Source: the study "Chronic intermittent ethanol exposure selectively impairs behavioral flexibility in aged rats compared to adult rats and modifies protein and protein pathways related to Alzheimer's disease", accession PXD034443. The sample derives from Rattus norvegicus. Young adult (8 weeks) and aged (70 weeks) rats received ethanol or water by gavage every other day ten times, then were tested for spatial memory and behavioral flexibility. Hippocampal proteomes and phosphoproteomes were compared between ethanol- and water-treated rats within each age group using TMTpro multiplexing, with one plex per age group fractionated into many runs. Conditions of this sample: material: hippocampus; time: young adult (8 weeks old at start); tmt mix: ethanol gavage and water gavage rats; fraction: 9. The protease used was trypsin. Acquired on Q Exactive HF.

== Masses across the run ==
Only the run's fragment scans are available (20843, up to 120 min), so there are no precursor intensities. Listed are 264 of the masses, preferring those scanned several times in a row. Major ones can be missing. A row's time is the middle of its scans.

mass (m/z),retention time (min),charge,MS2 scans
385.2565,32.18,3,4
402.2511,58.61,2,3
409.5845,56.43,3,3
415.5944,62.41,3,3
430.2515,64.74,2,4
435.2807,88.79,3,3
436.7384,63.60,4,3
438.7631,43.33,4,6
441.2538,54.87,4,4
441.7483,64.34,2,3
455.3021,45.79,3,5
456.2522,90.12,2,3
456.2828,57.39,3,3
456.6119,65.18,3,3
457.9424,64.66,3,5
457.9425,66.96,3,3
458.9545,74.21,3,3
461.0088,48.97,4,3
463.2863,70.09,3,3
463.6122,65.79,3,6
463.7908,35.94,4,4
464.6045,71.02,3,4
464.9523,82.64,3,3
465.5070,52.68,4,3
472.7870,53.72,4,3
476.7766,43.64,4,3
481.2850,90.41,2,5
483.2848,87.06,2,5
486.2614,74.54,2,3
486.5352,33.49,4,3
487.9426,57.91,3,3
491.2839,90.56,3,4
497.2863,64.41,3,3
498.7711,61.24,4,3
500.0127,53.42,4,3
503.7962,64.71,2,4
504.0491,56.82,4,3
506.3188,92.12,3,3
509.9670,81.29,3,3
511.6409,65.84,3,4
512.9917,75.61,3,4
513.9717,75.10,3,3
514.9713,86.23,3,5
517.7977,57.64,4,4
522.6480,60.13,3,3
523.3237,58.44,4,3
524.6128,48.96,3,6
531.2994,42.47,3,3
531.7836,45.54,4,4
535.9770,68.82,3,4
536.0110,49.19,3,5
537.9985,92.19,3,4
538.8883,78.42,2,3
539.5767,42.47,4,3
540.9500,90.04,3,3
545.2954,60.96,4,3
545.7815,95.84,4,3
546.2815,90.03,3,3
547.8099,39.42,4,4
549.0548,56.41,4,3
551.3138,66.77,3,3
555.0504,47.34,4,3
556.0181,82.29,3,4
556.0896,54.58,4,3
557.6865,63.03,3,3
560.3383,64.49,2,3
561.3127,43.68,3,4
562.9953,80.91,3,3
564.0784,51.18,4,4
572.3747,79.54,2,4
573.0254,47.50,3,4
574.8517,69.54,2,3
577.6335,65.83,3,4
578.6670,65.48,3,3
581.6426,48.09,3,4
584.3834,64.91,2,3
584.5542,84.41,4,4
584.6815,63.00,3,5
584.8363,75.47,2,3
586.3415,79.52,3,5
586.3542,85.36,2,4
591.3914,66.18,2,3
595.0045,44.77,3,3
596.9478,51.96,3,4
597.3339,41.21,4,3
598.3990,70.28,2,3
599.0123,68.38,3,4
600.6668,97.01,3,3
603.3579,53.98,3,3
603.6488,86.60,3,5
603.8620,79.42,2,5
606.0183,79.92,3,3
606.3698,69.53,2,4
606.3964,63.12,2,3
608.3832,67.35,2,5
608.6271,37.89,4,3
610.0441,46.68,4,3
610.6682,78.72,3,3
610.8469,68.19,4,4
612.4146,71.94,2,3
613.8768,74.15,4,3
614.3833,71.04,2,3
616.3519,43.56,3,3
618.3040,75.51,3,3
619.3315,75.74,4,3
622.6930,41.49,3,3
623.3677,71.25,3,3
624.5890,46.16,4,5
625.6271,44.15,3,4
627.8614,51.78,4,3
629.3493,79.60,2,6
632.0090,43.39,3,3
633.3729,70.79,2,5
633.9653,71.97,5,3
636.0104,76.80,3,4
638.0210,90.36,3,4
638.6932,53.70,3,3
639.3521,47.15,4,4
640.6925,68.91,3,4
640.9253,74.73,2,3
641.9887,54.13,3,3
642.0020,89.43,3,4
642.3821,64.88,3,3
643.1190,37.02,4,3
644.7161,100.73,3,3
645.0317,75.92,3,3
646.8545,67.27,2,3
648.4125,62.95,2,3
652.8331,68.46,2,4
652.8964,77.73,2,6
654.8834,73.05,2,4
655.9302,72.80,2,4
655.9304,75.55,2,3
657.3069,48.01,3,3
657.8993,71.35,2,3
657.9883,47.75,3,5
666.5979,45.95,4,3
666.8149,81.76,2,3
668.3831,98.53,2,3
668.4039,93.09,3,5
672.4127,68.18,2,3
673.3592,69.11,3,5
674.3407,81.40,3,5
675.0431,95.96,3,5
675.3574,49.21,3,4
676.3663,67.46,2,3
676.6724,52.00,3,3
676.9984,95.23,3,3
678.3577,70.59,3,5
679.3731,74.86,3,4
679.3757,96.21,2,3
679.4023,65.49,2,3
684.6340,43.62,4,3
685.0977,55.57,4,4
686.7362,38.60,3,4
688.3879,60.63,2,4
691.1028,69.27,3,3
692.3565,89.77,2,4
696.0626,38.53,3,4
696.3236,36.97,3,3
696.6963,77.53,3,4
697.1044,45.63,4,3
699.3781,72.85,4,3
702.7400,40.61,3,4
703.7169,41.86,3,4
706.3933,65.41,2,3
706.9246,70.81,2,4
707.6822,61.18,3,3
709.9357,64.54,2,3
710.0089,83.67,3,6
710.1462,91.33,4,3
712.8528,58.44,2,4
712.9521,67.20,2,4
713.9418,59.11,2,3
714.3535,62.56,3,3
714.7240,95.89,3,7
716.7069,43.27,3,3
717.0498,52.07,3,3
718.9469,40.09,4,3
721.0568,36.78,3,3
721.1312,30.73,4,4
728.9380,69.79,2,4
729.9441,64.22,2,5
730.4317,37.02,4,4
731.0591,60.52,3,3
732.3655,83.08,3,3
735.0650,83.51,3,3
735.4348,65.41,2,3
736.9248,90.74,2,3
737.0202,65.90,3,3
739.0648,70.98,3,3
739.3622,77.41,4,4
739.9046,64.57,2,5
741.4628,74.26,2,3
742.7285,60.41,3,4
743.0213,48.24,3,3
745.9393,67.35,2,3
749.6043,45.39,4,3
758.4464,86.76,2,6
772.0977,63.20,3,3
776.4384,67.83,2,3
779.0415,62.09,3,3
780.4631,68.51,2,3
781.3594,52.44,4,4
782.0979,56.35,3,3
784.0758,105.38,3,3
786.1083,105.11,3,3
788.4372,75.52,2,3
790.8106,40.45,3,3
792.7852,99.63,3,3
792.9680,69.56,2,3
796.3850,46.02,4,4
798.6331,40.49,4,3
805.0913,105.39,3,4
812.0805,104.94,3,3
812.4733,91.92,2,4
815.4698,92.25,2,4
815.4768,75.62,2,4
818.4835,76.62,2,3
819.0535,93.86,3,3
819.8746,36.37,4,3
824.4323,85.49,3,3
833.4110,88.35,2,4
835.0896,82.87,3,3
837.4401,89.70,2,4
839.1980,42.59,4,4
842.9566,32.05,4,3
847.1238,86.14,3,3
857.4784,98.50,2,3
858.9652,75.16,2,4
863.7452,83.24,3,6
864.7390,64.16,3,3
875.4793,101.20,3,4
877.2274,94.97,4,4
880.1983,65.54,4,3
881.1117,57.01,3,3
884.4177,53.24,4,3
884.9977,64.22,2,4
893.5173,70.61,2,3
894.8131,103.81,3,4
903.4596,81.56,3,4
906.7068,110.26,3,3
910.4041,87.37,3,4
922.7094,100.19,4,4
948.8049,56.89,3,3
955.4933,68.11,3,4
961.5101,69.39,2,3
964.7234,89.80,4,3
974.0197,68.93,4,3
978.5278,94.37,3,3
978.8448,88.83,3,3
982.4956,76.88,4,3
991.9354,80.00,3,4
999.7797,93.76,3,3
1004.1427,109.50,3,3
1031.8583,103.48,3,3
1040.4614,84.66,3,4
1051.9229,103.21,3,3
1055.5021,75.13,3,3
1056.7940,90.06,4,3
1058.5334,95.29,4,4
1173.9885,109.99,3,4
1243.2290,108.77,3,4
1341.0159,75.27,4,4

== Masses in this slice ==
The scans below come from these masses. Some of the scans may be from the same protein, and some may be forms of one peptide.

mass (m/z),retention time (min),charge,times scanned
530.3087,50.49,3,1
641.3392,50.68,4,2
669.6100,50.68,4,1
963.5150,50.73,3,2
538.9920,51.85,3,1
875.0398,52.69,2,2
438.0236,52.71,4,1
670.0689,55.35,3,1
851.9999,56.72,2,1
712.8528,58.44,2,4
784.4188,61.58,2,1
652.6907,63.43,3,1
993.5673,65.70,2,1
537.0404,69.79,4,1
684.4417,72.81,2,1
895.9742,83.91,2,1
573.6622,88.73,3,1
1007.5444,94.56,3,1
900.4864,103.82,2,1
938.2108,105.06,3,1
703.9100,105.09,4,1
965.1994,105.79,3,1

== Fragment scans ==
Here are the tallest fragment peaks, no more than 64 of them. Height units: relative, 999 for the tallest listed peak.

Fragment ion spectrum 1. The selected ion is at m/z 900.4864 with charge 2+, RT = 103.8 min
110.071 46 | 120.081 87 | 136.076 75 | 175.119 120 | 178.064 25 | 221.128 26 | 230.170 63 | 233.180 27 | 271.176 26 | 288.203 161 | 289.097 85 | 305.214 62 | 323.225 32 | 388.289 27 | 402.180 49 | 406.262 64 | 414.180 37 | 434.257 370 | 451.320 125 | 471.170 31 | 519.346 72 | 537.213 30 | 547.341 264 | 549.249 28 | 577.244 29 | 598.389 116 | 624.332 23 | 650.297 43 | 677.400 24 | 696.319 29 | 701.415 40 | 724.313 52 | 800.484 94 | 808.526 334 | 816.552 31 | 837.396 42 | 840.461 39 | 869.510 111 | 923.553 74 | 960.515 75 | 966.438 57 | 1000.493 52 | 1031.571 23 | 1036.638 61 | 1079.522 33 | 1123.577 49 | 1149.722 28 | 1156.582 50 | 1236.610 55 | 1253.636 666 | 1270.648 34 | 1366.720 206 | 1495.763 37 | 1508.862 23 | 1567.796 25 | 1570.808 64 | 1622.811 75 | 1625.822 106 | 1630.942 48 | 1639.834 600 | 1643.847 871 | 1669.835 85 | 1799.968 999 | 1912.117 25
Candidates, best first:
1. [TMTpro]-EIPGVC[Carbamidomethyl]YFLELR (confidence 99%)
Protein: Guanylate cyclase soluble subunit alpha-2 (Gucy1a2, Q9WVI4)
Interpreted peaks: 120.081 is immonium F | 136.076 is immonium Y | 175.119 is y1 | 271.176 is y2-NH3 | 288.203 is y2 | 305.214 is cleaved tag | 406.262 is a1 | 414.180 is int(PGVC[Carbamidomethyl]) | 434.257 is b1 | 471.170 is int(C[Carbamidomethyl]YF) | 519.346 is a2 | 547.341 is b2 | 577.244 is int(PGVC[Carbamidomethyl]Y) | 677.400 is y5 | 701.415 is b4 | 724.313 is int(PGVC[Carbamidomethyl]YF) | 800.484 is b5 | 840.461 is y6 | 960.515 is b6 | 1000.493 is y7 | 1123.577 is b7 | 1156.582 is y9 | 1236.610 is y10-NH3 | 1253.636 is y10 | 1270.648 is b8 | 1366.720 is y11 | 1799.968 is parent

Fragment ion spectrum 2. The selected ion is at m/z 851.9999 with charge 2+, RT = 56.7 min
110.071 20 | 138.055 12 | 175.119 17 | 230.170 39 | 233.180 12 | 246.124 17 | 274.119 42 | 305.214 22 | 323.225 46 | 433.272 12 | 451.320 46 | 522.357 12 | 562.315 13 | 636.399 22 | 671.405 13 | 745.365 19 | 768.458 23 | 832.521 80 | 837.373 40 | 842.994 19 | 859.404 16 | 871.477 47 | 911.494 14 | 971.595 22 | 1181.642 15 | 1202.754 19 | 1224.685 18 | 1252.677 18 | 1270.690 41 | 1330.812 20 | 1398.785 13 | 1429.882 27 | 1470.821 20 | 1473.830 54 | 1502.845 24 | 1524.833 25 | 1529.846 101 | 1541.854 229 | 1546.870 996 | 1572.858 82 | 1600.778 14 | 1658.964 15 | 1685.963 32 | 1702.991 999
Candidates, best first:
1. SWVQTLRPVNAK[TMTpro] (confidence 90%)
Protein: Tripeptidyl-peptidase 2 (Tpp2, Q64560)
Interpreted peaks: 246.124 is a2 | 274.119 is b2 | 305.214 is cleaved tag | 451.320 is y1 | 522.357 is y2 | 636.399 is y3 | 832.521 is y5 | 842.994 is parent-H2O^2 | 871.477 is b7 | 971.595 is y6-NH3 | 1181.642 is b10 | 1202.754 is y8 | 1224.685 is a11 | 1252.677 is b11 | 1330.812 is y9 | 1429.882 is y10 | 1702.991 is parent

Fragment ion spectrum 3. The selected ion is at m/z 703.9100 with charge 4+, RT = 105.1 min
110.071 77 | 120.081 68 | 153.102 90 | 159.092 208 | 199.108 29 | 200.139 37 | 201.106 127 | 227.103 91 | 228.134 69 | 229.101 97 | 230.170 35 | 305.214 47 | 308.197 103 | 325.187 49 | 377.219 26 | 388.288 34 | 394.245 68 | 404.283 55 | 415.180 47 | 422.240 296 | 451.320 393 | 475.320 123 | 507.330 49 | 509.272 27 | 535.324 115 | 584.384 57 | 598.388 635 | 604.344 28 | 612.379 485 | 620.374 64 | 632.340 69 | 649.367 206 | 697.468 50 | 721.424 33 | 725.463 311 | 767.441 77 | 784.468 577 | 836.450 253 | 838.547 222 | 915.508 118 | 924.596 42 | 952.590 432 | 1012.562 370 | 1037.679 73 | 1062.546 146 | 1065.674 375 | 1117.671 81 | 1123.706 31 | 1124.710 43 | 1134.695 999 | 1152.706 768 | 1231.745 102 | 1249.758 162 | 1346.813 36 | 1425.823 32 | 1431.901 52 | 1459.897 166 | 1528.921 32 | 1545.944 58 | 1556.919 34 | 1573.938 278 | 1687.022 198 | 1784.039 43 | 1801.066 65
Candidates, best first:
1. [TMTpro]-VAHILNLSPPLNLNPMWFK[TMTpro] (confidence 99%)
Protein: Hydroxysteroid dehydrogenase-like protein 2 (Hsdl2, Q4V8F9)
Interpreted peaks: 110.071 is immonium H | 120.081 is immonium F | 159.092 is immonium W | 200.139 is int(LN-CO) | 201.106 is int(PM-CO) | 228.134 is int(LN) | 229.101 is int(PM) | 305.214 is cleaved tag | 308.197 is int(PPL) | 325.187 is int(PLN) | 404.283 is b1 | 415.180 is int(PMW) | 422.240 is int(PPLN) | 451.320 is y1 | 475.320 is b2 | 535.324 is int(PPLNL) | 584.384 is a3 | 598.388 is y2 | 612.379 is b3 | 649.367 is int(PPLNLN) | 697.468 is a4 | 725.463 is b4 | 767.441 is y3-NH3 | 784.468 is y3 | 838.547 is b5 | 915.508 is y4 | 924.596 is a6 | 952.590 is b6 | 1012.562 is y5 | 1037.679 is a7 | 1065.674 is b7 | 1124.710 is a8 | 1134.695 is b8-H2O | 1152.706 is b8 | 1231.745 is b9-H2O | 1249.758 is b9 | 1346.813 is b10 | 1431.901 is a11 | 1459.897 is b11 | 1545.944 is a12 | 1556.919 is b12-NH3 | 1573.938 is b12 | 1687.022 is b13 | 1784.039 is b14-NH3 | 1801.066 is b14

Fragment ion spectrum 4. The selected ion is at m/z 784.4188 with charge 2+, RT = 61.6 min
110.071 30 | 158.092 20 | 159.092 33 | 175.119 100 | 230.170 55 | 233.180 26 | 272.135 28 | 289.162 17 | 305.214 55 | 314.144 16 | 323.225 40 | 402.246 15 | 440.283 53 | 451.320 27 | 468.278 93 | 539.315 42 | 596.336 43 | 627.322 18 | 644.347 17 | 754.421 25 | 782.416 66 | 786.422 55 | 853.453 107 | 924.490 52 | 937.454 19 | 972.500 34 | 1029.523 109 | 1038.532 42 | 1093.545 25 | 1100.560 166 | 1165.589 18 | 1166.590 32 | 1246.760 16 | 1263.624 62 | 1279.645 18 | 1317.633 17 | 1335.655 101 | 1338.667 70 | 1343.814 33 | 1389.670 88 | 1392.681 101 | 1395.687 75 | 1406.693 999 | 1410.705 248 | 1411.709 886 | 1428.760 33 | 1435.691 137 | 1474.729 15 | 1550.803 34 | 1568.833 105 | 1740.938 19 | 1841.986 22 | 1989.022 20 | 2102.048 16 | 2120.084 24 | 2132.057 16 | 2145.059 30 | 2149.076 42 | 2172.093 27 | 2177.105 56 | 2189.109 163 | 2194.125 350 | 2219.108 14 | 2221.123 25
Candidates, best first:
1. [TMTpro]-YAGWAANQINR (confidence 99%)
Protein: ER membrane protein complex subunit 2 (Emc2, B0BNG0)
Interpreted peaks: 158.092 is y1-NH3 | 159.092 is immonium W | 175.119 is y1 | 272.135 is y2-NH3 | 289.162 is y2 | 305.214 is cleaved tag | 314.144 is int(ANQ) | 402.246 is y3 | 440.283 is a1 | 468.278 is b1 | 539.315 is b2 | 596.336 is b3 | 627.322 is y5-NH3 | 644.347 is y5 | 754.421 is a4 | 782.416 is b4 | 786.422 is y7 | 853.453 is b5 | 924.490 is b6 | 972.500 is y8 | 1029.523 is y9 | 1038.532 is b7 | 1100.560 is y10 | 1166.590 is b8

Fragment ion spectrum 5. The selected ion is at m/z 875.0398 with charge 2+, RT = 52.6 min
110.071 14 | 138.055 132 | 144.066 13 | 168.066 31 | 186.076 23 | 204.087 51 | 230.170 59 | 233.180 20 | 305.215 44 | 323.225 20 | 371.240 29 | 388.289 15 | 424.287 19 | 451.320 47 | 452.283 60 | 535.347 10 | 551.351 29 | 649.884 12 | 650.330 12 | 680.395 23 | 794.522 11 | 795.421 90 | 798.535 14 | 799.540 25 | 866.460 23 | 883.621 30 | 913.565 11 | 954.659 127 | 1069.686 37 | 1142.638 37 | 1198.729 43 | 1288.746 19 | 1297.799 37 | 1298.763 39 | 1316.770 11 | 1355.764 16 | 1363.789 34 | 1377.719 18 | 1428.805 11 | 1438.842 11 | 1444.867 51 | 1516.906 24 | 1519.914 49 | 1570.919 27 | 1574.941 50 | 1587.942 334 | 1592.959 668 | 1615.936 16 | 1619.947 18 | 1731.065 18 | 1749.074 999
Candidates, best first:
1. [TMTpro]-FVEDAK[TMTpro]K[TMTpro] (confidence 99%)
Protein: a variant or close relative of Carbonyl reductase [NADPH] 1 (Cbr1, P47727)
Interpreted peaks: 305.215 is cleaved tag | 424.287 is a1 | 451.320 is y1 | 452.283 is b1 | 535.347 is y4^2 | 551.351 is b2 | 649.884 is b6^2 | 680.395 is b3 | 795.421 is b4 | 866.460 is b5 | 883.621 is y2 | 954.659 is y3 | 1069.686 is y4 | 1198.729 is y5 | 1297.799 is y6 | 1298.763 is b6 | 1749.074 is parent

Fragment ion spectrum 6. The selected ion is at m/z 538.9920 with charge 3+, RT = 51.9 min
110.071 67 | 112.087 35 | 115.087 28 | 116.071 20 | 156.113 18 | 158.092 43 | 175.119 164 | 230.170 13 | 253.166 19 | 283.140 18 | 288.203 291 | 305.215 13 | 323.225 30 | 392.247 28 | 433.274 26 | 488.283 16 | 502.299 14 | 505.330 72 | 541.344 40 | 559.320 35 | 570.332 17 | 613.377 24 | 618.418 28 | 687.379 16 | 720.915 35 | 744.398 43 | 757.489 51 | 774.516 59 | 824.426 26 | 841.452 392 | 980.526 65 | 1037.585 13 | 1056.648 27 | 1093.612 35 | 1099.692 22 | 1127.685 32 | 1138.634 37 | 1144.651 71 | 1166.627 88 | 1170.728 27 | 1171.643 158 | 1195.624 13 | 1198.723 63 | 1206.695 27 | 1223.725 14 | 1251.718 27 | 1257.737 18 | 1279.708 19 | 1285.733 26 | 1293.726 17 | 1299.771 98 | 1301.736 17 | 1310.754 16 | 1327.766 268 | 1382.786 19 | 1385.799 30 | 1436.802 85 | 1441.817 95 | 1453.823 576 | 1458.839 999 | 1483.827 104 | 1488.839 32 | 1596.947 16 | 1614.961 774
Candidates, best first:
1. [TMTpro]-SLLRPGQAAELR (confidence 99%)
Protein: Dedicator of cytokinesis 10 (Dock10, A0A8I6G204)
Interpreted peaks: 112.087 is immonium R-NH3 | 158.092 is y1-NH3 | 175.119 is y1 | 283.140 is int(PGQ) | 288.203 is y2 | 305.215 is cleaved tag | 392.247 is b1 | 488.283 is y4 | 505.330 is b2 | 559.320 is y5 | 618.418 is b3 | 687.379 is y6 | 744.398 is y7 | 757.489 is b4-NH3 | 774.516 is b4 | 824.426 is y8-NH3 | 841.452 is y8 | 980.526 is y9-NH3 | 1056.648 is b7 | 1093.612 is y10-NH3 | 1099.692 is a8 | 1127.685 is b8 | 1170.728 is a9 | 1198.723 is b9 | 1206.695 is y11-NH3 | 1223.725 is y11 | 1299.771 is a10 | 1327.766 is b10 | 1614.961 is parent

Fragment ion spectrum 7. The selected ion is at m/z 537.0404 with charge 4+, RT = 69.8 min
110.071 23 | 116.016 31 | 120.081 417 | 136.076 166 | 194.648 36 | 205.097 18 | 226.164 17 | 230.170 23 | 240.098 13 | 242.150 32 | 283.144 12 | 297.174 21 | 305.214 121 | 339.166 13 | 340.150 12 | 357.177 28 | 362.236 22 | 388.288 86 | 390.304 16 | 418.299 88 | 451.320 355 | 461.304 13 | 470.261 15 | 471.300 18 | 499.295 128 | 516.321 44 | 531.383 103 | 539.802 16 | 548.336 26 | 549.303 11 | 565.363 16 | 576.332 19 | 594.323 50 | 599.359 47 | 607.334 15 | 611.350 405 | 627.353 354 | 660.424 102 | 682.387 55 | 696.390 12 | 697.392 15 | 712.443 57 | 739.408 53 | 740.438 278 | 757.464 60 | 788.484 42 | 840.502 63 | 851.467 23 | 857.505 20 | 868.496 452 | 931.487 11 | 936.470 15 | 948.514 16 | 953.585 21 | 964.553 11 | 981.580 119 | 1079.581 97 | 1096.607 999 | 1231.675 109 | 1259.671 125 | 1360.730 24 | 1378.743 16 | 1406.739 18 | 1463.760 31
Candidates, best first:
1. [TMTpro]-GHQLQLDYFGAC[Carbamidomethyl]K[TMTpro] (confidence 99%)
Protein: SPARC-like protein 1 (Sparcl1, P24054)
Interpreted peaks: 110.071 is immonium H | 120.081 is immonium F | 136.076 is immonium Y | 205.097 is int(FG) | 226.164 is y1^2 | 242.150 is int(QL) | 305.214 is cleaved tag | 357.177 is int(QLD) | 362.236 is b1 | 451.320 is y1 | 470.261 is int(LQLD) | 471.300 is a2 | 499.295 is b2 | 539.802 is b7-H2O^2 | 594.323 is y2-NH3 | 599.359 is a3 | 611.350 is y2 | 627.353 is b3 | 682.387 is y3 | 712.443 is a4 | 739.408 is y4 | 740.438 is b4 | 840.502 is a5 | 851.467 is b5-NH3 | 868.496 is b5 | 953.585 is a6 | 964.553 is b6-NH3 | 981.580 is b6 | 1079.581 is b7-NH3 | 1096.607 is b7 | 1231.675 is a8 | 1259.671 is b8 | 1378.743 is a9 | 1406.739 is b9 | 1463.760 is b10

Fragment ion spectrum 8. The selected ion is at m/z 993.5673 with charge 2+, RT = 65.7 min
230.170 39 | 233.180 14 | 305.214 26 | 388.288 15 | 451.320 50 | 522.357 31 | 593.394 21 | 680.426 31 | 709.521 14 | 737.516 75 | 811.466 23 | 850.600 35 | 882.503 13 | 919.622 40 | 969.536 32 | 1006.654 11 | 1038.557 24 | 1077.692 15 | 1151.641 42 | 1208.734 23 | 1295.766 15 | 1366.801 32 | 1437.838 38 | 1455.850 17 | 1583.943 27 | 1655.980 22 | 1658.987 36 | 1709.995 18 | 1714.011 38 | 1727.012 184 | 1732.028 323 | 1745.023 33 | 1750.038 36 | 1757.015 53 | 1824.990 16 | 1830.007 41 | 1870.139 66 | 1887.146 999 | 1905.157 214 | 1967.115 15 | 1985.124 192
Candidates, best first:
1. [TMTpro]-K[TMTpro]LS[Phospho]SAMSAAK[TMTpro] (confidence 98%)
Protein: Malate dehydrogenase, cytoplasmic (Mdh1, O88989)
Interpreted peaks: 305.214 is cleaved tag | 451.320 is y1 | 522.357 is y2 | 593.394 is y3 | 680.426 is y4 | 709.521 is a1 | 737.516 is b1 | 811.466 is y5 | 850.600 is b2 | 882.503 is y6 | 919.622 is b3-H3PO4 | 969.536 is y7 | 1006.654 is b4-H3PO4 | 1038.557 is y8-H3PO4 | 1077.692 is b5-H3PO4 | 1151.641 is y9-H3PO4 | 1208.734 is b6-H3PO4 | 1295.766 is b7-H3PO4 | 1366.801 is b8-H3PO4 | 1437.838 is b9-H3PO4

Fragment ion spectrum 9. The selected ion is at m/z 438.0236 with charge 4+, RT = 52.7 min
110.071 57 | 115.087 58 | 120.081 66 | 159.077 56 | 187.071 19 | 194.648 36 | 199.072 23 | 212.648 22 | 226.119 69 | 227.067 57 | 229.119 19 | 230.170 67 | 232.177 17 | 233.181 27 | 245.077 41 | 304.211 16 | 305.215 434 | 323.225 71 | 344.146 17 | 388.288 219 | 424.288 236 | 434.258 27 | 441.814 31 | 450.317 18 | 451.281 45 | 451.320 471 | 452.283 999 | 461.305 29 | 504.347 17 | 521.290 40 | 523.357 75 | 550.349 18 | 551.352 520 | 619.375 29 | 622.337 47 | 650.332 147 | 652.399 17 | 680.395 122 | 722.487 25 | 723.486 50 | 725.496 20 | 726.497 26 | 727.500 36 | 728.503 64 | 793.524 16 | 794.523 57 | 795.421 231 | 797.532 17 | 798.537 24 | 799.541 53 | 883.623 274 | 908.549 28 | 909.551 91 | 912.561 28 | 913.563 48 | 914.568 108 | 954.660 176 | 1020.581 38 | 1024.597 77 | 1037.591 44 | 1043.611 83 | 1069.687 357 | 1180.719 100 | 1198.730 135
Same neutral mass as scan 5, at another charge and at about the same time. Recurring here: scan 5's b2, b3, b4, y1, y2, y3, y4 and y5.
Candidates, best first:
1. [TMTpro]-FVEDAK[TMTpro]K[TMTpro] (confidence 99%)
Protein: a variant or close relative of Carbonyl reductase [NADPH] 1 (Cbr1, P47727)
Interpreted peaks: 120.081 is immonium F | 159.077 is int(DA-CO) | 187.071 is int(DA) | 227.067 is int(ED-H2O) | 229.119 is int(VE) | 245.077 is int(ED) | 305.215 is cleaved tag | 344.146 is int(VED) | 424.288 is a1 | 451.320 is y1 | 452.283 is b1 | 504.347 is int(AK[TMTpro]) | 523.357 is a2 | 551.352 is b2 | 619.375 is int(DAK[TMTpro]) | 652.399 is a3 | 680.395 is b3 | 795.421 is b4 | 883.623 is y2 | 954.660 is y3 | 1069.687 is y4 | 1180.719 is y5-H2O | 1198.730 is y5

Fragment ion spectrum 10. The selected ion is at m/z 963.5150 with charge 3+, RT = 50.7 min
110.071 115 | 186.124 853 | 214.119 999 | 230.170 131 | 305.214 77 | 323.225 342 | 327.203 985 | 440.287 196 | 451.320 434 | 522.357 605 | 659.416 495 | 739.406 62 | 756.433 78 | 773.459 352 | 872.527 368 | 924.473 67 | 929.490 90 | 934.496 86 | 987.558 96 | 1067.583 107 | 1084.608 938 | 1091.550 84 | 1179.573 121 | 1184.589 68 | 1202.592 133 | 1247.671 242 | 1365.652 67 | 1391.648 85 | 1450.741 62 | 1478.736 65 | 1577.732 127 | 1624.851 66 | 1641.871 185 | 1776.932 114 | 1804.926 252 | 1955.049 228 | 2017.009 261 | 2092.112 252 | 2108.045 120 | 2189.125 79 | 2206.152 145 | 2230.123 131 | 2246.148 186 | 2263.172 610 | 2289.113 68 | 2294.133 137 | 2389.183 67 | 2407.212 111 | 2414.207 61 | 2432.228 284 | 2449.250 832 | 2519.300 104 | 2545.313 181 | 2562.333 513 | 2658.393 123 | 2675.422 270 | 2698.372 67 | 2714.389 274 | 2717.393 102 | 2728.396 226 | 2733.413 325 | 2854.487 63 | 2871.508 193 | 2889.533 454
Candidates, best first:
1. [TMTpro]-NVIIWGNHSSTQYPDVNHAK[TMTpro] (confidence 90%)
Protein: Malate dehydrogenase, cytoplasmic (Mdh1, O88989)
Interpreted peaks: 110.071 is immonium H | 305.214 is cleaved tag | 451.320 is y1 | 522.357 is y2 | 659.416 is y3 | 756.433 is y4-NH3 | 773.459 is y4 | 872.527 is y5 | 987.558 is y6 | 1067.583 is y7-NH3 | 1084.608 is y7 | 1247.671 is y8 | 1624.851 is b12-NH3 | 1641.871 is b12 | 1776.932 is a13 | 1804.926 is b13 | 2017.009 is b15 | 2230.123 is b17

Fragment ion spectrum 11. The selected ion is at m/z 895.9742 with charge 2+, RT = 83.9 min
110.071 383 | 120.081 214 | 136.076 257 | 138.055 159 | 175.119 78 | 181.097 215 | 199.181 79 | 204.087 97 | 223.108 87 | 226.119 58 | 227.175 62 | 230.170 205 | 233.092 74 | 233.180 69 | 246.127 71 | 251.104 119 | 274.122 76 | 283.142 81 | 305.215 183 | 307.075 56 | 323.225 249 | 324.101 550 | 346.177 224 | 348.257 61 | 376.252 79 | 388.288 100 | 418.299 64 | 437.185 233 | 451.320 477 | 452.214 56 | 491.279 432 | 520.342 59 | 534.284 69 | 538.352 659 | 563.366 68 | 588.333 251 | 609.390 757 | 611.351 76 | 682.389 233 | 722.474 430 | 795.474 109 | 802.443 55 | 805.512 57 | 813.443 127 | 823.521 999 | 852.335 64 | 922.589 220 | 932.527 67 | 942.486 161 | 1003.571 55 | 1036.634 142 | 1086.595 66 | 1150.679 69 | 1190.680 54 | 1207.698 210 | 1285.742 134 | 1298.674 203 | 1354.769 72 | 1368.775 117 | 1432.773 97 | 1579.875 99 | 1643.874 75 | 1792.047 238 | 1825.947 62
Candidates, best first:
1. YC[Carbamidomethyl]LFGNNVTLASK[TMTpro] (confidence 99%)
Protein: Guanylate cyclase soluble subunit alpha-2 (Gucy1a2, Q9WVI4)
Interpreted peaks: 120.081 is immonium F | 136.076 is immonium Y | 246.127 is int(C[Carbamidomethyl]L-CO) | 274.122 is int(C[Carbamidomethyl]L) | 305.215 is cleaved tag | 324.101 is b2 | 437.185 is b3 | 451.320 is y1 | 520.342 is y2-H2O | 538.352 is y2 | 609.390 is y3 | 722.474 is y4 | 805.512 is y5-H2O | 823.521 is y5 | 852.335 is b7-NH3 | 922.589 is y6 | 1036.634 is y7 | 1150.679 is y8 | 1190.680 is y9-NH3 | 1207.698 is y9 | 1354.769 is y10

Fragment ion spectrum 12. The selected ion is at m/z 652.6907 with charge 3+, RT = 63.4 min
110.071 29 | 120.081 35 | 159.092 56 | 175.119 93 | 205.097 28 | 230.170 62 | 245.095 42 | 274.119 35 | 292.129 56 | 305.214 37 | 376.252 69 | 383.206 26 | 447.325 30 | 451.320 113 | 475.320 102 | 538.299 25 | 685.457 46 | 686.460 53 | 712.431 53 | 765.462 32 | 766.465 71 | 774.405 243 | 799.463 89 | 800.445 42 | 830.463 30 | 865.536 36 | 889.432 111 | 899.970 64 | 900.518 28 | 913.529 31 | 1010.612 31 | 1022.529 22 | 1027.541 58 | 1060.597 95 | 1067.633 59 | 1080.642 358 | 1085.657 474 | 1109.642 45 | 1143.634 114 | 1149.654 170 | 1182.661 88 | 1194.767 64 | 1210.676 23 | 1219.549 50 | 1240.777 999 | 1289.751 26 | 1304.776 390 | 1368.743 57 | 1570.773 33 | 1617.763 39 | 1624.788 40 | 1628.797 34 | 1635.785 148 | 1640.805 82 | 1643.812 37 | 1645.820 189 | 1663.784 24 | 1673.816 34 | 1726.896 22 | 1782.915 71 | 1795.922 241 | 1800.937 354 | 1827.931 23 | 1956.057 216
Candidates, best first:
1. [TMTpro]-K[TMTpro]TNDDWWQVR (confidence 90%)
Protein: Rho GTPase-activating protein 12 (Arhgap12, A0A8I6AN18)
Interpreted peaks: 159.092 is immonium W | 175.119 is y1 | 305.214 is cleaved tag | 774.405 is y5 | 889.432 is y6 | 1067.633 is b4 | 1182.661 is b5 | 1219.549 is y9 | 1368.743 is b6 | 1956.057 is parent

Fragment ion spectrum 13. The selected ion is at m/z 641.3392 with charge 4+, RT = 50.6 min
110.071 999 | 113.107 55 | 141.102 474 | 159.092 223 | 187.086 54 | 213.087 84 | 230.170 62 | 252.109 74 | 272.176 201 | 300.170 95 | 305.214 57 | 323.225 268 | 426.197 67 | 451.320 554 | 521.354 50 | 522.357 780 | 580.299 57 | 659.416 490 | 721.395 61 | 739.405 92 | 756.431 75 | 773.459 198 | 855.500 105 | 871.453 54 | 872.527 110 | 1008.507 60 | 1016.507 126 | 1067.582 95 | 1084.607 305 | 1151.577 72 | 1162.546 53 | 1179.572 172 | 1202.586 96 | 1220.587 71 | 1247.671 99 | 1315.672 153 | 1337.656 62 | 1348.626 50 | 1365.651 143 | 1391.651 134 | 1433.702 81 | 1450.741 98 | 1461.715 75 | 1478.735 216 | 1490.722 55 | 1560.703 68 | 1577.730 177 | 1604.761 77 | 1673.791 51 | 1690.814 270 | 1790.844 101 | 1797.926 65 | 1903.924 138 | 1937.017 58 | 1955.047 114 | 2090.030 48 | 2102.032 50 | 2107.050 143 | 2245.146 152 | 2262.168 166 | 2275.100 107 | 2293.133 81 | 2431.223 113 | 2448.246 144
Compared with scan 10, the neutral mass is about 326.20 Da lighter. The peaks in common include scan 10's y1, y2, y3, y4, y5, y7 and y8. Shifted by that mass: that scan's b12 to 1315.672 (b9 here), b13 to 1478.735 (b10 here), b15 to 1690.814 (b12 here), b17 to 1903.924 (b14 here).
Candidates, best first:
1. [TMTpro]-IWGNHSSTQYPDVNHAK[TMTpro] (confidence 90%)
Protein: Malate dehydrogenase, cytoplasmic (Mdh1, O88989)
Interpreted peaks: 110.071 is immonium H | 159.092 is immonium W | 213.087 is int(PD) | 252.109 is int(NH) | 305.214 is cleaved tag | 426.197 is int(PDVN) | 451.320 is y1 | 522.357 is y2 | 659.416 is y3 | 756.431 is y4-NH3 | 773.459 is y4 | 855.500 is y5-NH3 | 872.527 is y5 | 1067.582 is y7-NH3 | 1084.607 is y7 | 1247.671 is y8 | 1315.672 is b9 | 1450.741 is a10 | 1461.715 is b10-NH3 | 1478.735 is b10 | 1673.791 is b12-NH3 | 1690.814 is b12 | 1903.924 is b14

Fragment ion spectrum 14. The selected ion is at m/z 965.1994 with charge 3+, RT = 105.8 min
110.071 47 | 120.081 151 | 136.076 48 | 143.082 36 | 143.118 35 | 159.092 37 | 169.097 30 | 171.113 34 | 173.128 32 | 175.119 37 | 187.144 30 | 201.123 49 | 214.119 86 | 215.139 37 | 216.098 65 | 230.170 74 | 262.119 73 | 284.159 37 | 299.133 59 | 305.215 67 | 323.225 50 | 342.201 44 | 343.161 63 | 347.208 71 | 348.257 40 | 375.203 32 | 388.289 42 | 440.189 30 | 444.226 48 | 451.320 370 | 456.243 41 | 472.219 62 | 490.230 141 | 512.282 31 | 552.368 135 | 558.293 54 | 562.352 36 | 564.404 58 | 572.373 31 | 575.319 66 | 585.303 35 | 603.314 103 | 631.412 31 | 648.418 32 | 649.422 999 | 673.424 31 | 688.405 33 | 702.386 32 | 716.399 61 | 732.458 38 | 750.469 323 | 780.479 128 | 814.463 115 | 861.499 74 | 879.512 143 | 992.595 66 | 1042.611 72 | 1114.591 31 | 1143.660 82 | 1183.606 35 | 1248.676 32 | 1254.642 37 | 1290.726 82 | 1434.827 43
Candidates, best first:
1. FGGIDILVNNASAISLTNTLETPTK[TMTpro] (confidence 99%)
Protein: Hydroxysteroid dehydrogenase-like protein 2 (Hsdl2, Q4V8F9)
Interpreted peaks: 120.081 is immonium F | 143.118 is int(GI-CO) | 171.113 is int(GI) | 173.128 is int(IS-CO) | 187.144 is int(LT-CO) | 201.123 is int(IS) | 214.119 is int(VN) | 215.139 is int(LT) | 216.098 is int(TN) | 262.119 is b3 | 305.215 is cleaved tag | 342.201 is int(IDI) | 343.161 is int(GGID) | 347.208 is a4 | 375.203 is b4 | 451.320 is y1 | 472.219 is b5-H2O | 490.230 is b5 | 552.368 is y2 | 575.319 is a6 | 585.303 is b6-H2O | 603.314 is b6 | 631.412 is y3-H2O | 649.422 is y3 | 688.405 is a7 | 716.399 is b7 | 732.458 is y4-H2O | 750.469 is y4 | 861.499 is y5-H2O | 879.512 is y5 | 992.595 is y6 | 1114.591 is b11 | 1183.606 is b12-H2O | 1254.642 is b13-H2O | 1290.726 is y9-H2O

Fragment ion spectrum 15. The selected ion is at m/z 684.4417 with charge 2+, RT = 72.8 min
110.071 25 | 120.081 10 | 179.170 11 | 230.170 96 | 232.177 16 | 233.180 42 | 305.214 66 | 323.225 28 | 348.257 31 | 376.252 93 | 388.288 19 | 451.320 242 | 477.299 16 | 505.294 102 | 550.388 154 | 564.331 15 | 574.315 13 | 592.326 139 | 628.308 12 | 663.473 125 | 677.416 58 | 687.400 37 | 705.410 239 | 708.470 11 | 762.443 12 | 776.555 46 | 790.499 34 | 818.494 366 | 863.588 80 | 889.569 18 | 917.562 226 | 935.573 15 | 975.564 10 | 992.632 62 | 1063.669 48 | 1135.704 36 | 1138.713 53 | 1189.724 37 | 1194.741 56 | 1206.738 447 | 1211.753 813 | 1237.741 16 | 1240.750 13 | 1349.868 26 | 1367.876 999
Candidates, best first:
1. [TMTpro]-AESLLVK[TMTpro] (confidence 99%)
Protein: Dedicator of cytokinesis 10 (Dock10, A0A8I6G204)
Interpreted peaks: 305.214 is cleaved tag | 348.257 is a1 | 376.252 is b1 | 451.320 is y1 | 477.299 is a2 | 505.294 is b2 | 550.388 is y2 | 564.331 is a3 | 574.315 is b3-H2O | 592.326 is b3 | 663.473 is y3 | 677.416 is a4 | 687.400 is b4-H2O | 705.410 is b4 | 776.555 is y4 | 790.499 is a5 | 818.494 is b5 | 863.588 is y5 | 889.569 is a6 | 917.562 is b6 | 992.632 is y6 | 1367.876 is parent

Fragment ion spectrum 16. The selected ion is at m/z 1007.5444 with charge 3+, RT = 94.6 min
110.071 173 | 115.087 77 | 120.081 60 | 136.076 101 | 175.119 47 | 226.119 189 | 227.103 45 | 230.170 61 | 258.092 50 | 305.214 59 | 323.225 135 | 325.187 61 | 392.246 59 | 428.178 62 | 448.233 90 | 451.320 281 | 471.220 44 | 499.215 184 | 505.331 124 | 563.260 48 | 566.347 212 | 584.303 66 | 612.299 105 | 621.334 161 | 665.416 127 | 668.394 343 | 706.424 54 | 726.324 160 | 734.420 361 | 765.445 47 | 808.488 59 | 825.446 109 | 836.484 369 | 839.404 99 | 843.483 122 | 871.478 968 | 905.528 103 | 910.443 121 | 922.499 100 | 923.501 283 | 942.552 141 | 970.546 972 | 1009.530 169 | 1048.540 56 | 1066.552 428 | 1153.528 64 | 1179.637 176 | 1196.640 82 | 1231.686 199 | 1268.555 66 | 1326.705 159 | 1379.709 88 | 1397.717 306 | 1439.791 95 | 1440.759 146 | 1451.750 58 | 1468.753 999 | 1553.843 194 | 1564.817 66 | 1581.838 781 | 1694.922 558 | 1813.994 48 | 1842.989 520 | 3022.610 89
Candidates, best first:
1. [TMTpro]-GQMIHVPESNAILFLGSPC[Carbamidomethyl]VDK[TMTpro] (confidence 99%)
Protein: Guanylate cyclase soluble subunit alpha-2 (Gucy1a2, Q9WVI4)
Interpreted peaks: 110.071 is immonium H | 120.081 is immonium F | 227.103 is int(PE) | 258.092 is int(PC[Carbamidomethyl]) | 305.214 is cleaved tag | 428.178 is int(PESN) | 451.320 is y1 | 499.215 is int(PESNA) | 566.347 is y2 | 612.299 is int(PESNAI) | 621.334 is b3 | 665.416 is y3 | 706.424 is a4 | 734.420 is b4 | 825.446 is y4 | 843.483 is a5 | 871.478 is b5 | 922.499 is y5 | 942.552 is a6 | 970.546 is b6 | 1009.530 is y6 | 1048.540 is y7-H2O | 1066.552 is y7 | 1179.637 is y8 | 1196.640 is b8 | 1326.705 is y9 | 1379.709 is b10-H2O | 1397.717 is b10 | 1439.791 is y10 | 1440.759 is a11 | 1468.753 is b11 | 1553.843 is a12 | 1564.817 is b12-NH3 | 1581.838 is b12 | 1694.922 is b13

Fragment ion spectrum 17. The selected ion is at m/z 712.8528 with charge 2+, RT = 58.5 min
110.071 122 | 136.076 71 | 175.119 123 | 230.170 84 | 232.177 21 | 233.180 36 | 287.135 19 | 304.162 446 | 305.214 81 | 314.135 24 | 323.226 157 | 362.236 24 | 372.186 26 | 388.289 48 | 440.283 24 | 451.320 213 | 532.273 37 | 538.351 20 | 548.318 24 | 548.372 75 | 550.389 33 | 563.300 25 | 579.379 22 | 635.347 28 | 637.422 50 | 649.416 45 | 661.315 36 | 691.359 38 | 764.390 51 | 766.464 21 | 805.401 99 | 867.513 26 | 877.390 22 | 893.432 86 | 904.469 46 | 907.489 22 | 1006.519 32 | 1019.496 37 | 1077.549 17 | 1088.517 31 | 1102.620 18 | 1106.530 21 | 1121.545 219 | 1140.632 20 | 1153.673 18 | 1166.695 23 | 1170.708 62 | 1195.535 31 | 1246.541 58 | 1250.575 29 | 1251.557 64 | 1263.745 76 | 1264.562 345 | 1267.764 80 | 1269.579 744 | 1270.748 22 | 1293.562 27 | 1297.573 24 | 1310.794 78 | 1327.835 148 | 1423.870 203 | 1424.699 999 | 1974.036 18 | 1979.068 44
Candidates, best first:
1. [TMTpro]-GWSEELDER (confidence 99%)
Protein: Rho GTPase-activating protein 12 (Arhgap12, A0A8I6AN18)
Interpreted peaks: 175.119 is y1 | 287.135 is y2-NH3 | 304.162 is y2 | 305.214 is cleaved tag | 362.236 is b1 | 532.273 is y4 | 548.318 is b2 | 635.347 is b3 | 661.315 is y5 | 764.390 is b4 | 877.390 is y7 | 893.432 is b5 | 1006.519 is b6 | 1121.545 is b7 | 1250.575 is b8 | 1424.699 is parent

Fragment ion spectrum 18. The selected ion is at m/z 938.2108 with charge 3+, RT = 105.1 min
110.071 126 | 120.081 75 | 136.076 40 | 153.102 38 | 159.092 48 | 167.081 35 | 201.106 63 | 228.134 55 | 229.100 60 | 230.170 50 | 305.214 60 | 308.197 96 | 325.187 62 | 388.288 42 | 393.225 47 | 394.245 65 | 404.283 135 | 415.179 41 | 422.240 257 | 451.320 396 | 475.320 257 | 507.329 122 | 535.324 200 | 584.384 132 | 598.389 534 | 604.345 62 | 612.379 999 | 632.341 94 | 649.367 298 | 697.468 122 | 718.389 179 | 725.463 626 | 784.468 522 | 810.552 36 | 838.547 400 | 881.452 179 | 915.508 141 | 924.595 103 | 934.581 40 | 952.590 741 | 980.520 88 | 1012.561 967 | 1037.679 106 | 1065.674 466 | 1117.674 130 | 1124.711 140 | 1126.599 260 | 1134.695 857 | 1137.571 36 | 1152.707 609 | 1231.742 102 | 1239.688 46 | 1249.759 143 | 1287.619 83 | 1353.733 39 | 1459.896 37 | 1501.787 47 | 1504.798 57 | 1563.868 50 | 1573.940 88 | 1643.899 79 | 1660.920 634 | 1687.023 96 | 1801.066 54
Same neutral mass as scan 3, at another charge and at about the same time. Shared peaks include scan 3's b12, b13, b14, y1, y2, y3, y4 and y5.
Candidates, best first:
1. [TMTpro]-VAHILNLSPPLNLNPMWFK[TMTpro] (confidence 99%)
Protein: Hydroxysteroid dehydrogenase-like protein 2 (Hsdl2, Q4V8F9)
Interpreted peaks: 110.071 is immonium H | 120.081 is immonium F | 159.092 is immonium W | 201.106 is int(PM-CO) | 228.134 is int(LN) | 229.100 is int(PM) | 305.214 is cleaved tag | 308.197 is int(PPL) | 325.187 is int(PLN) | 404.283 is b1 | 415.179 is int(PMW) | 422.240 is int(PPLN) | 451.320 is y1 | 475.320 is b2 | 535.324 is int(PPLNL) | 584.384 is a3 | 598.389 is y2 | 612.379 is b3 | 649.367 is int(PPLNLN) | 697.468 is a4 | 725.463 is b4 | 784.468 is y3 | 810.552 is a5 | 838.547 is b5 | 915.508 is y4 | 924.595 is a6 | 934.581 is b6-H2O | 952.590 is b6 | 1012.561 is y5 | 1037.679 is a7 | 1065.674 is b7 | 1124.711 is a8 | 1126.599 is y6 | 1134.695 is b8-H2O | 1152.707 is b8 | 1231.742 is b9-H2O | 1239.688 is y7 | 1249.759 is b9 | 1353.733 is y8 | 1459.896 is b11 | 1563.868 is y10 | 1573.940 is b12 | 1643.899 is y11-NH3 | 1660.920 is y11 | 1687.023 is b13 | 1801.066 is b14

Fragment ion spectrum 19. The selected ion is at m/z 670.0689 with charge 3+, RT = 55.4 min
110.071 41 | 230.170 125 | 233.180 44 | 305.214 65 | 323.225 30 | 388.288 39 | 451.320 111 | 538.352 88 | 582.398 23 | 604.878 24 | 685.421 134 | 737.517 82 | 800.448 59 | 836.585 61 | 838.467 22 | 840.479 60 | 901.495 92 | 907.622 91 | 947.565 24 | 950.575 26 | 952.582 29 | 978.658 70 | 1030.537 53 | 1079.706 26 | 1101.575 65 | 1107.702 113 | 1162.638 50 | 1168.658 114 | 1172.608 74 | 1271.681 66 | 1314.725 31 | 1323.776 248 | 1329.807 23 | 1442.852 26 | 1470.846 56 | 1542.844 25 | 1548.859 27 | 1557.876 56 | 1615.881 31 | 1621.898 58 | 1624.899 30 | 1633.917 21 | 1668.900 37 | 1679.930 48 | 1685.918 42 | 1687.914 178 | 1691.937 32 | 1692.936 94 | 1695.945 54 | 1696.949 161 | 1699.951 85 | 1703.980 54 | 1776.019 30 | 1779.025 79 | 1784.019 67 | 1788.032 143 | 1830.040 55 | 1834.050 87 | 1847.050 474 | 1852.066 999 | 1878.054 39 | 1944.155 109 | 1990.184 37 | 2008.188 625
Candidates, best first:
1. [TMTpro]-K[TMTpro]VAAETDFSK[TMTpro] (confidence 99%)
Protein: SRC kinase signaling inhibitor 1 (Srcin1, Q9QXY2)
Interpreted peaks: 305.214 is cleaved tag | 451.320 is y1 | 538.352 is y2 | 604.878 is b6^2 | 685.421 is y3 | 737.517 is b1 | 800.448 is y4 | 836.585 is b2 | 901.495 is y5 | 907.622 is b3 | 978.658 is b4 | 1030.537 is y6 | 1079.706 is a5 | 1101.575 is y7 | 1107.702 is b5 | 1172.608 is y8 | 1271.681 is y9 | 1323.776 is b7 | 1442.852 is a8 | 1470.846 is b8 | 1557.876 is b9 | 2008.188 is parent

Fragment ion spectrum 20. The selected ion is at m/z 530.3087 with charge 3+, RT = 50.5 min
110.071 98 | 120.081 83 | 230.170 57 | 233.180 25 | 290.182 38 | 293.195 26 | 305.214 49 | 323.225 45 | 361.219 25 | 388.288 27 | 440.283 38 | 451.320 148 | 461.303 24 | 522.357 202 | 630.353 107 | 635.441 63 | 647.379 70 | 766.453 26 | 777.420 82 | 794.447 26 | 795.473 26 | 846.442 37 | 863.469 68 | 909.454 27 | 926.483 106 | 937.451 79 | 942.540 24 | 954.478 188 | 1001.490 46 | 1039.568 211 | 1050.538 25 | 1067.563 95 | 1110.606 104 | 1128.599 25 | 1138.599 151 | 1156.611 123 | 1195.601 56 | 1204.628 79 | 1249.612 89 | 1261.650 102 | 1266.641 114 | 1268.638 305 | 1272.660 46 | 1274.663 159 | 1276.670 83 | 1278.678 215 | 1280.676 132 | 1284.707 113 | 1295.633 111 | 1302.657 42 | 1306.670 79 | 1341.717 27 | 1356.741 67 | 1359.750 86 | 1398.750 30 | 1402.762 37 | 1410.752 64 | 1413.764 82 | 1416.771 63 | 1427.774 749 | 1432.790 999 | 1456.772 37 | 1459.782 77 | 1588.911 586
Candidates, best first:
1. [TMTpro]-RGEFC[Carbamidomethyl]IAK[TMTpro] (confidence 99%)
Protein: Staphylococcal nuclease domain-containing protein 1 (Snd1, Q66X93)
Interpreted peaks: 120.081 is immonium F | 305.214 is cleaved tag | 451.320 is y1 | 522.357 is y2 | 630.353 is b3-NH3 | 635.441 is y3 | 647.379 is b3 | 766.453 is a4 | 777.420 is b4-NH3 | 794.447 is b4 | 795.473 is y4 | 926.483 is a5 | 937.451 is b5-NH3 | 942.540 is y5 | 954.478 is b5 | 1039.568 is a6 | 1050.538 is b6-NH3 | 1067.563 is b6 | 1110.606 is a7 | 1128.599 is y7 | 1138.599 is b7 | 1588.911 is parent

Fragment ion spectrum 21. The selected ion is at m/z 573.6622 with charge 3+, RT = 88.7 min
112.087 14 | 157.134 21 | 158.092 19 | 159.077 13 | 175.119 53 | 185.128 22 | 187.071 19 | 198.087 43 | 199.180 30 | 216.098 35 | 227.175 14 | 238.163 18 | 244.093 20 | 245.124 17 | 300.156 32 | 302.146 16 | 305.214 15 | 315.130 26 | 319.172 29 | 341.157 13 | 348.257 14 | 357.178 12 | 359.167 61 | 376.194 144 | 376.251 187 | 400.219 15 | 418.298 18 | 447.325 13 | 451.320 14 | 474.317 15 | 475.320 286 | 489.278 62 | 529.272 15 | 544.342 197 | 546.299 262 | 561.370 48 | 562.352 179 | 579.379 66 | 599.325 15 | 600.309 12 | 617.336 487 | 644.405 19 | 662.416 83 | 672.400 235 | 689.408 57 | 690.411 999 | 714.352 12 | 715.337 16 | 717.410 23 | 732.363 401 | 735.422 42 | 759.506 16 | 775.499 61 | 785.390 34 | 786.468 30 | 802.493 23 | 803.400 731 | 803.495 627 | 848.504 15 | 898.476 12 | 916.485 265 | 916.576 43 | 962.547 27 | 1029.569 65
Candidates, best first:
1. [TMTpro]-AVSQLIADAGIGGSR (confidence 99%)
Protein: Dedicator of cytokinesis 10 (Dock10, A0A8I6G204)
Interpreted peaks: 112.087 is immonium R-NH3 | 157.134 is int(IA-CO) | 158.092 is y1-NH3 | 159.077 is int(AD-CO) | 175.119 is y1 | 185.128 is int(IA) | 187.071 is int(AD) | 198.087 is int(SQ-H2O) | 199.180 is int(LI-CO) | 216.098 is int(SQ) | 227.175 is int(LI) | 244.093 is int(DAG) | 245.124 is y2-NH3 | 300.156 is int(IAD) | 302.146 is y3-NH3 | 305.214 is cleaved tag | 315.130 is int(ADAG) | 319.172 is y3 | 348.257 is a1 | 357.178 is int(DAGI) | 359.167 is y4-NH3 | 376.194 is y4 | 376.251 is b1 | 447.325 is a2 | 475.320 is b2 | 489.278 is y5 | 529.272 is y6-NH3 | 544.342 is b3-H2O | 546.299 is y6 | 562.352 is b3 | 599.325 is y7-H2O | 600.309 is y7-NH3 | 617.336 is y7 | 662.416 is a4 | 672.400 is b4-H2O | 690.411 is b4 | 714.352 is y8-H2O | 715.337 is y8-NH3 | 732.363 is y8 | 775.499 is a5 | 785.390 is y9-H2O | 786.468 is b5-NH3 | 803.400 is y9 | 803.495 is b5 | 898.476 is y10-H2O | 916.485 is y10 | 916.576 is b6 | 1029.569 is y11

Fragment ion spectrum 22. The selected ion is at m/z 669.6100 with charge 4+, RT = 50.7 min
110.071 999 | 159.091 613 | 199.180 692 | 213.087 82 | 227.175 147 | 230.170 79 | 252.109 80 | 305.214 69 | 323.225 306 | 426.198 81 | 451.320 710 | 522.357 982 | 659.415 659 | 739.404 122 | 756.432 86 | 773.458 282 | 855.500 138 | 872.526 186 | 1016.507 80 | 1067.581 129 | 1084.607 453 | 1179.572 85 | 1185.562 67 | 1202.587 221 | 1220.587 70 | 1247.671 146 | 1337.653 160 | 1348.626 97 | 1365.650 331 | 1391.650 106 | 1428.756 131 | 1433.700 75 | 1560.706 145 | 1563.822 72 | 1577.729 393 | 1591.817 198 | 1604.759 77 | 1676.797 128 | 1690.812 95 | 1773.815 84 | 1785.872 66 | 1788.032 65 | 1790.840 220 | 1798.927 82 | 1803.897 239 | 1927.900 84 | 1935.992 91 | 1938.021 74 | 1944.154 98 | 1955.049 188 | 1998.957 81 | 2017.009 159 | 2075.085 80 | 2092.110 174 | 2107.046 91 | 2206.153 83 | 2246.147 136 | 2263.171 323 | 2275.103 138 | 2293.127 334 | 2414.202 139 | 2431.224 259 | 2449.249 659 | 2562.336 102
Relative to scan 13, this peptide measures about 113.08 Da heavier. Recurring here: that scan's y1, y2, y3, y4, y5, y7 and y8. Shifted by that mass: scan 13's b9 to 1428.756 (b10 here), b10 to 1591.817 (b11 here), b12 to 1803.897 (b13 here), b14 to 2017.009 (b15 here).
Candidates, best first:
1. [TMTpro]-IIWGNHSSTQYPDVNHAK[TMTpro] (confidence 90%)
Protein: Malate dehydrogenase, cytoplasmic (Mdh1, O88989)
Interpreted peaks: 110.071 is immonium H | 159.091 is immonium W | 213.087 is int(PD) | 252.109 is int(NH) | 305.214 is cleaved tag | 426.198 is int(PDVN) | 451.320 is y1 | 522.357 is y2 | 659.415 is y3 | 756.432 is y4-NH3 | 773.458 is y4 | 855.500 is y5-NH3 | 872.526 is y5 | 1067.581 is y7-NH3 | 1084.607 is y7 | 1247.671 is y8 | 1428.756 is b10 | 1563.822 is a11 | 1591.817 is b11 | 1785.872 is b13-H2O | 1803.897 is b13 | 2017.009 is b15

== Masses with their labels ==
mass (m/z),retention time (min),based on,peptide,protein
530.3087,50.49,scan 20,[TMTpro]-RGEFC[Carbamidomethyl]IAK[TMTpro],Snd1
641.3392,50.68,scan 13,[TMTpro]-IWGNHSSTQYPDVNHAK[TMTpro],Mdh1
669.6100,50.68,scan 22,[TMTpro]-IIWGNHSSTQYPDVNHAK[TMTpro],Mdh1
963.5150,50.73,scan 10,[TMTpro]-NVIIWGNHSSTQYPDVNHAK[TMTpro],Mdh1
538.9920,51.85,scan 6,[TMTpro]-SLLRPGQAAELR,Dock10
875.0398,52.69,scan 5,[TMTpro]-FVEDAK[TMTpro]K[TMTpro],a variant or close relative of Cbr1
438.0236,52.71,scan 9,[TMTpro]-FVEDAK[TMTpro]K[TMTpro],a variant or close relative of Cbr1
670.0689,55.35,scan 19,[TMTpro]-K[TMTpro]VAAETDFSK[TMTpro],Srcin1
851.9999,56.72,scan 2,SWVQTLRPVNAK[TMTpro],Tpp2
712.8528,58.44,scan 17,[TMTpro]-GWSEELDER,Arhgap12
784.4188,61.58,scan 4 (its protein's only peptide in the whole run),[TMTpro]-YAGWAANQINR,Emc2 (rests on one peptide)
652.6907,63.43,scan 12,[TMTpro]-K[TMTpro]TNDDWWQVR,Arhgap12
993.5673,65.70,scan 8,[TMTpro]-K[TMTpro]LS[Phospho]SAMSAAK[TMTpro],Mdh1
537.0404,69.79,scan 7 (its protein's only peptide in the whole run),[TMTpro]-GHQLQLDYFGAC[Carbamidomethyl]K[TMTpro],Sparcl1 (rests on one peptide)
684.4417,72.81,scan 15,[TMTpro]-AESLLVK[TMTpro],Dock10
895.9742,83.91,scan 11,YC[Carbamidomethyl]LFGNNVTLASK[TMTpro],Gucy1a2
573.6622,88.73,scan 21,[TMTpro]-AVSQLIADAGIGGSR,Dock10
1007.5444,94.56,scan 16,[TMTpro]-GQMIHVPESNAILFLGSPC[Carbamidomethyl]VDK[TMTpro],Gucy1a2
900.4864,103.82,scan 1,[TMTpro]-EIPGVC[Carbamidomethyl]YFLELR,Gucy1a2
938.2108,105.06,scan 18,[TMTpro]-VAHILNLSPPLNLNPMWFK[TMTpro],Hsdl2
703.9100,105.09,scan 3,[TMTpro]-VAHILNLSPPLNLNPMWFK[TMTpro],Hsdl2
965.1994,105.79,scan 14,FGGIDILVNNASAISLTNTLETPTK[TMTpro],Hsdl2

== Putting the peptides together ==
- Scans 1, 11 and 16: 3 peptides of Guanylate cyclase soluble subunit alpha-2 (Gucy1a2, Q9WVI4). These scans cover residues 406-427, 632-644 and 687-698 of its 730 residues.
- Scans 3, 14 and 18: 2 peptides of Hydroxysteroid dehydrogenase-like protein 2 (Hsdl2, Q4V8F9). These scans cover residues 92-116 and 145-163 of its 524 residues.
- Scans 6, 15 and 21: 3 peptides of Dedicator of cytokinesis 10 (Dock10, A0A8I6G204). These scans cover residues 12-23, 103-109 and 1612-1626 of its 2193 residues.
- Scans 8, 10, 13 and 22: 4 peptides of Malate dehydrogenase, cytoplasmic (Mdh1, O88989). These scans cover residues 180-199 and 239-248 of its 334 residues.
- Scans 12 and 17: 2 peptides of Rho GTPase-activating protein 12 (Arhgap12, A0A8I6AN18). These scans cover residues 43-52 and 339-347 of its 843 residues.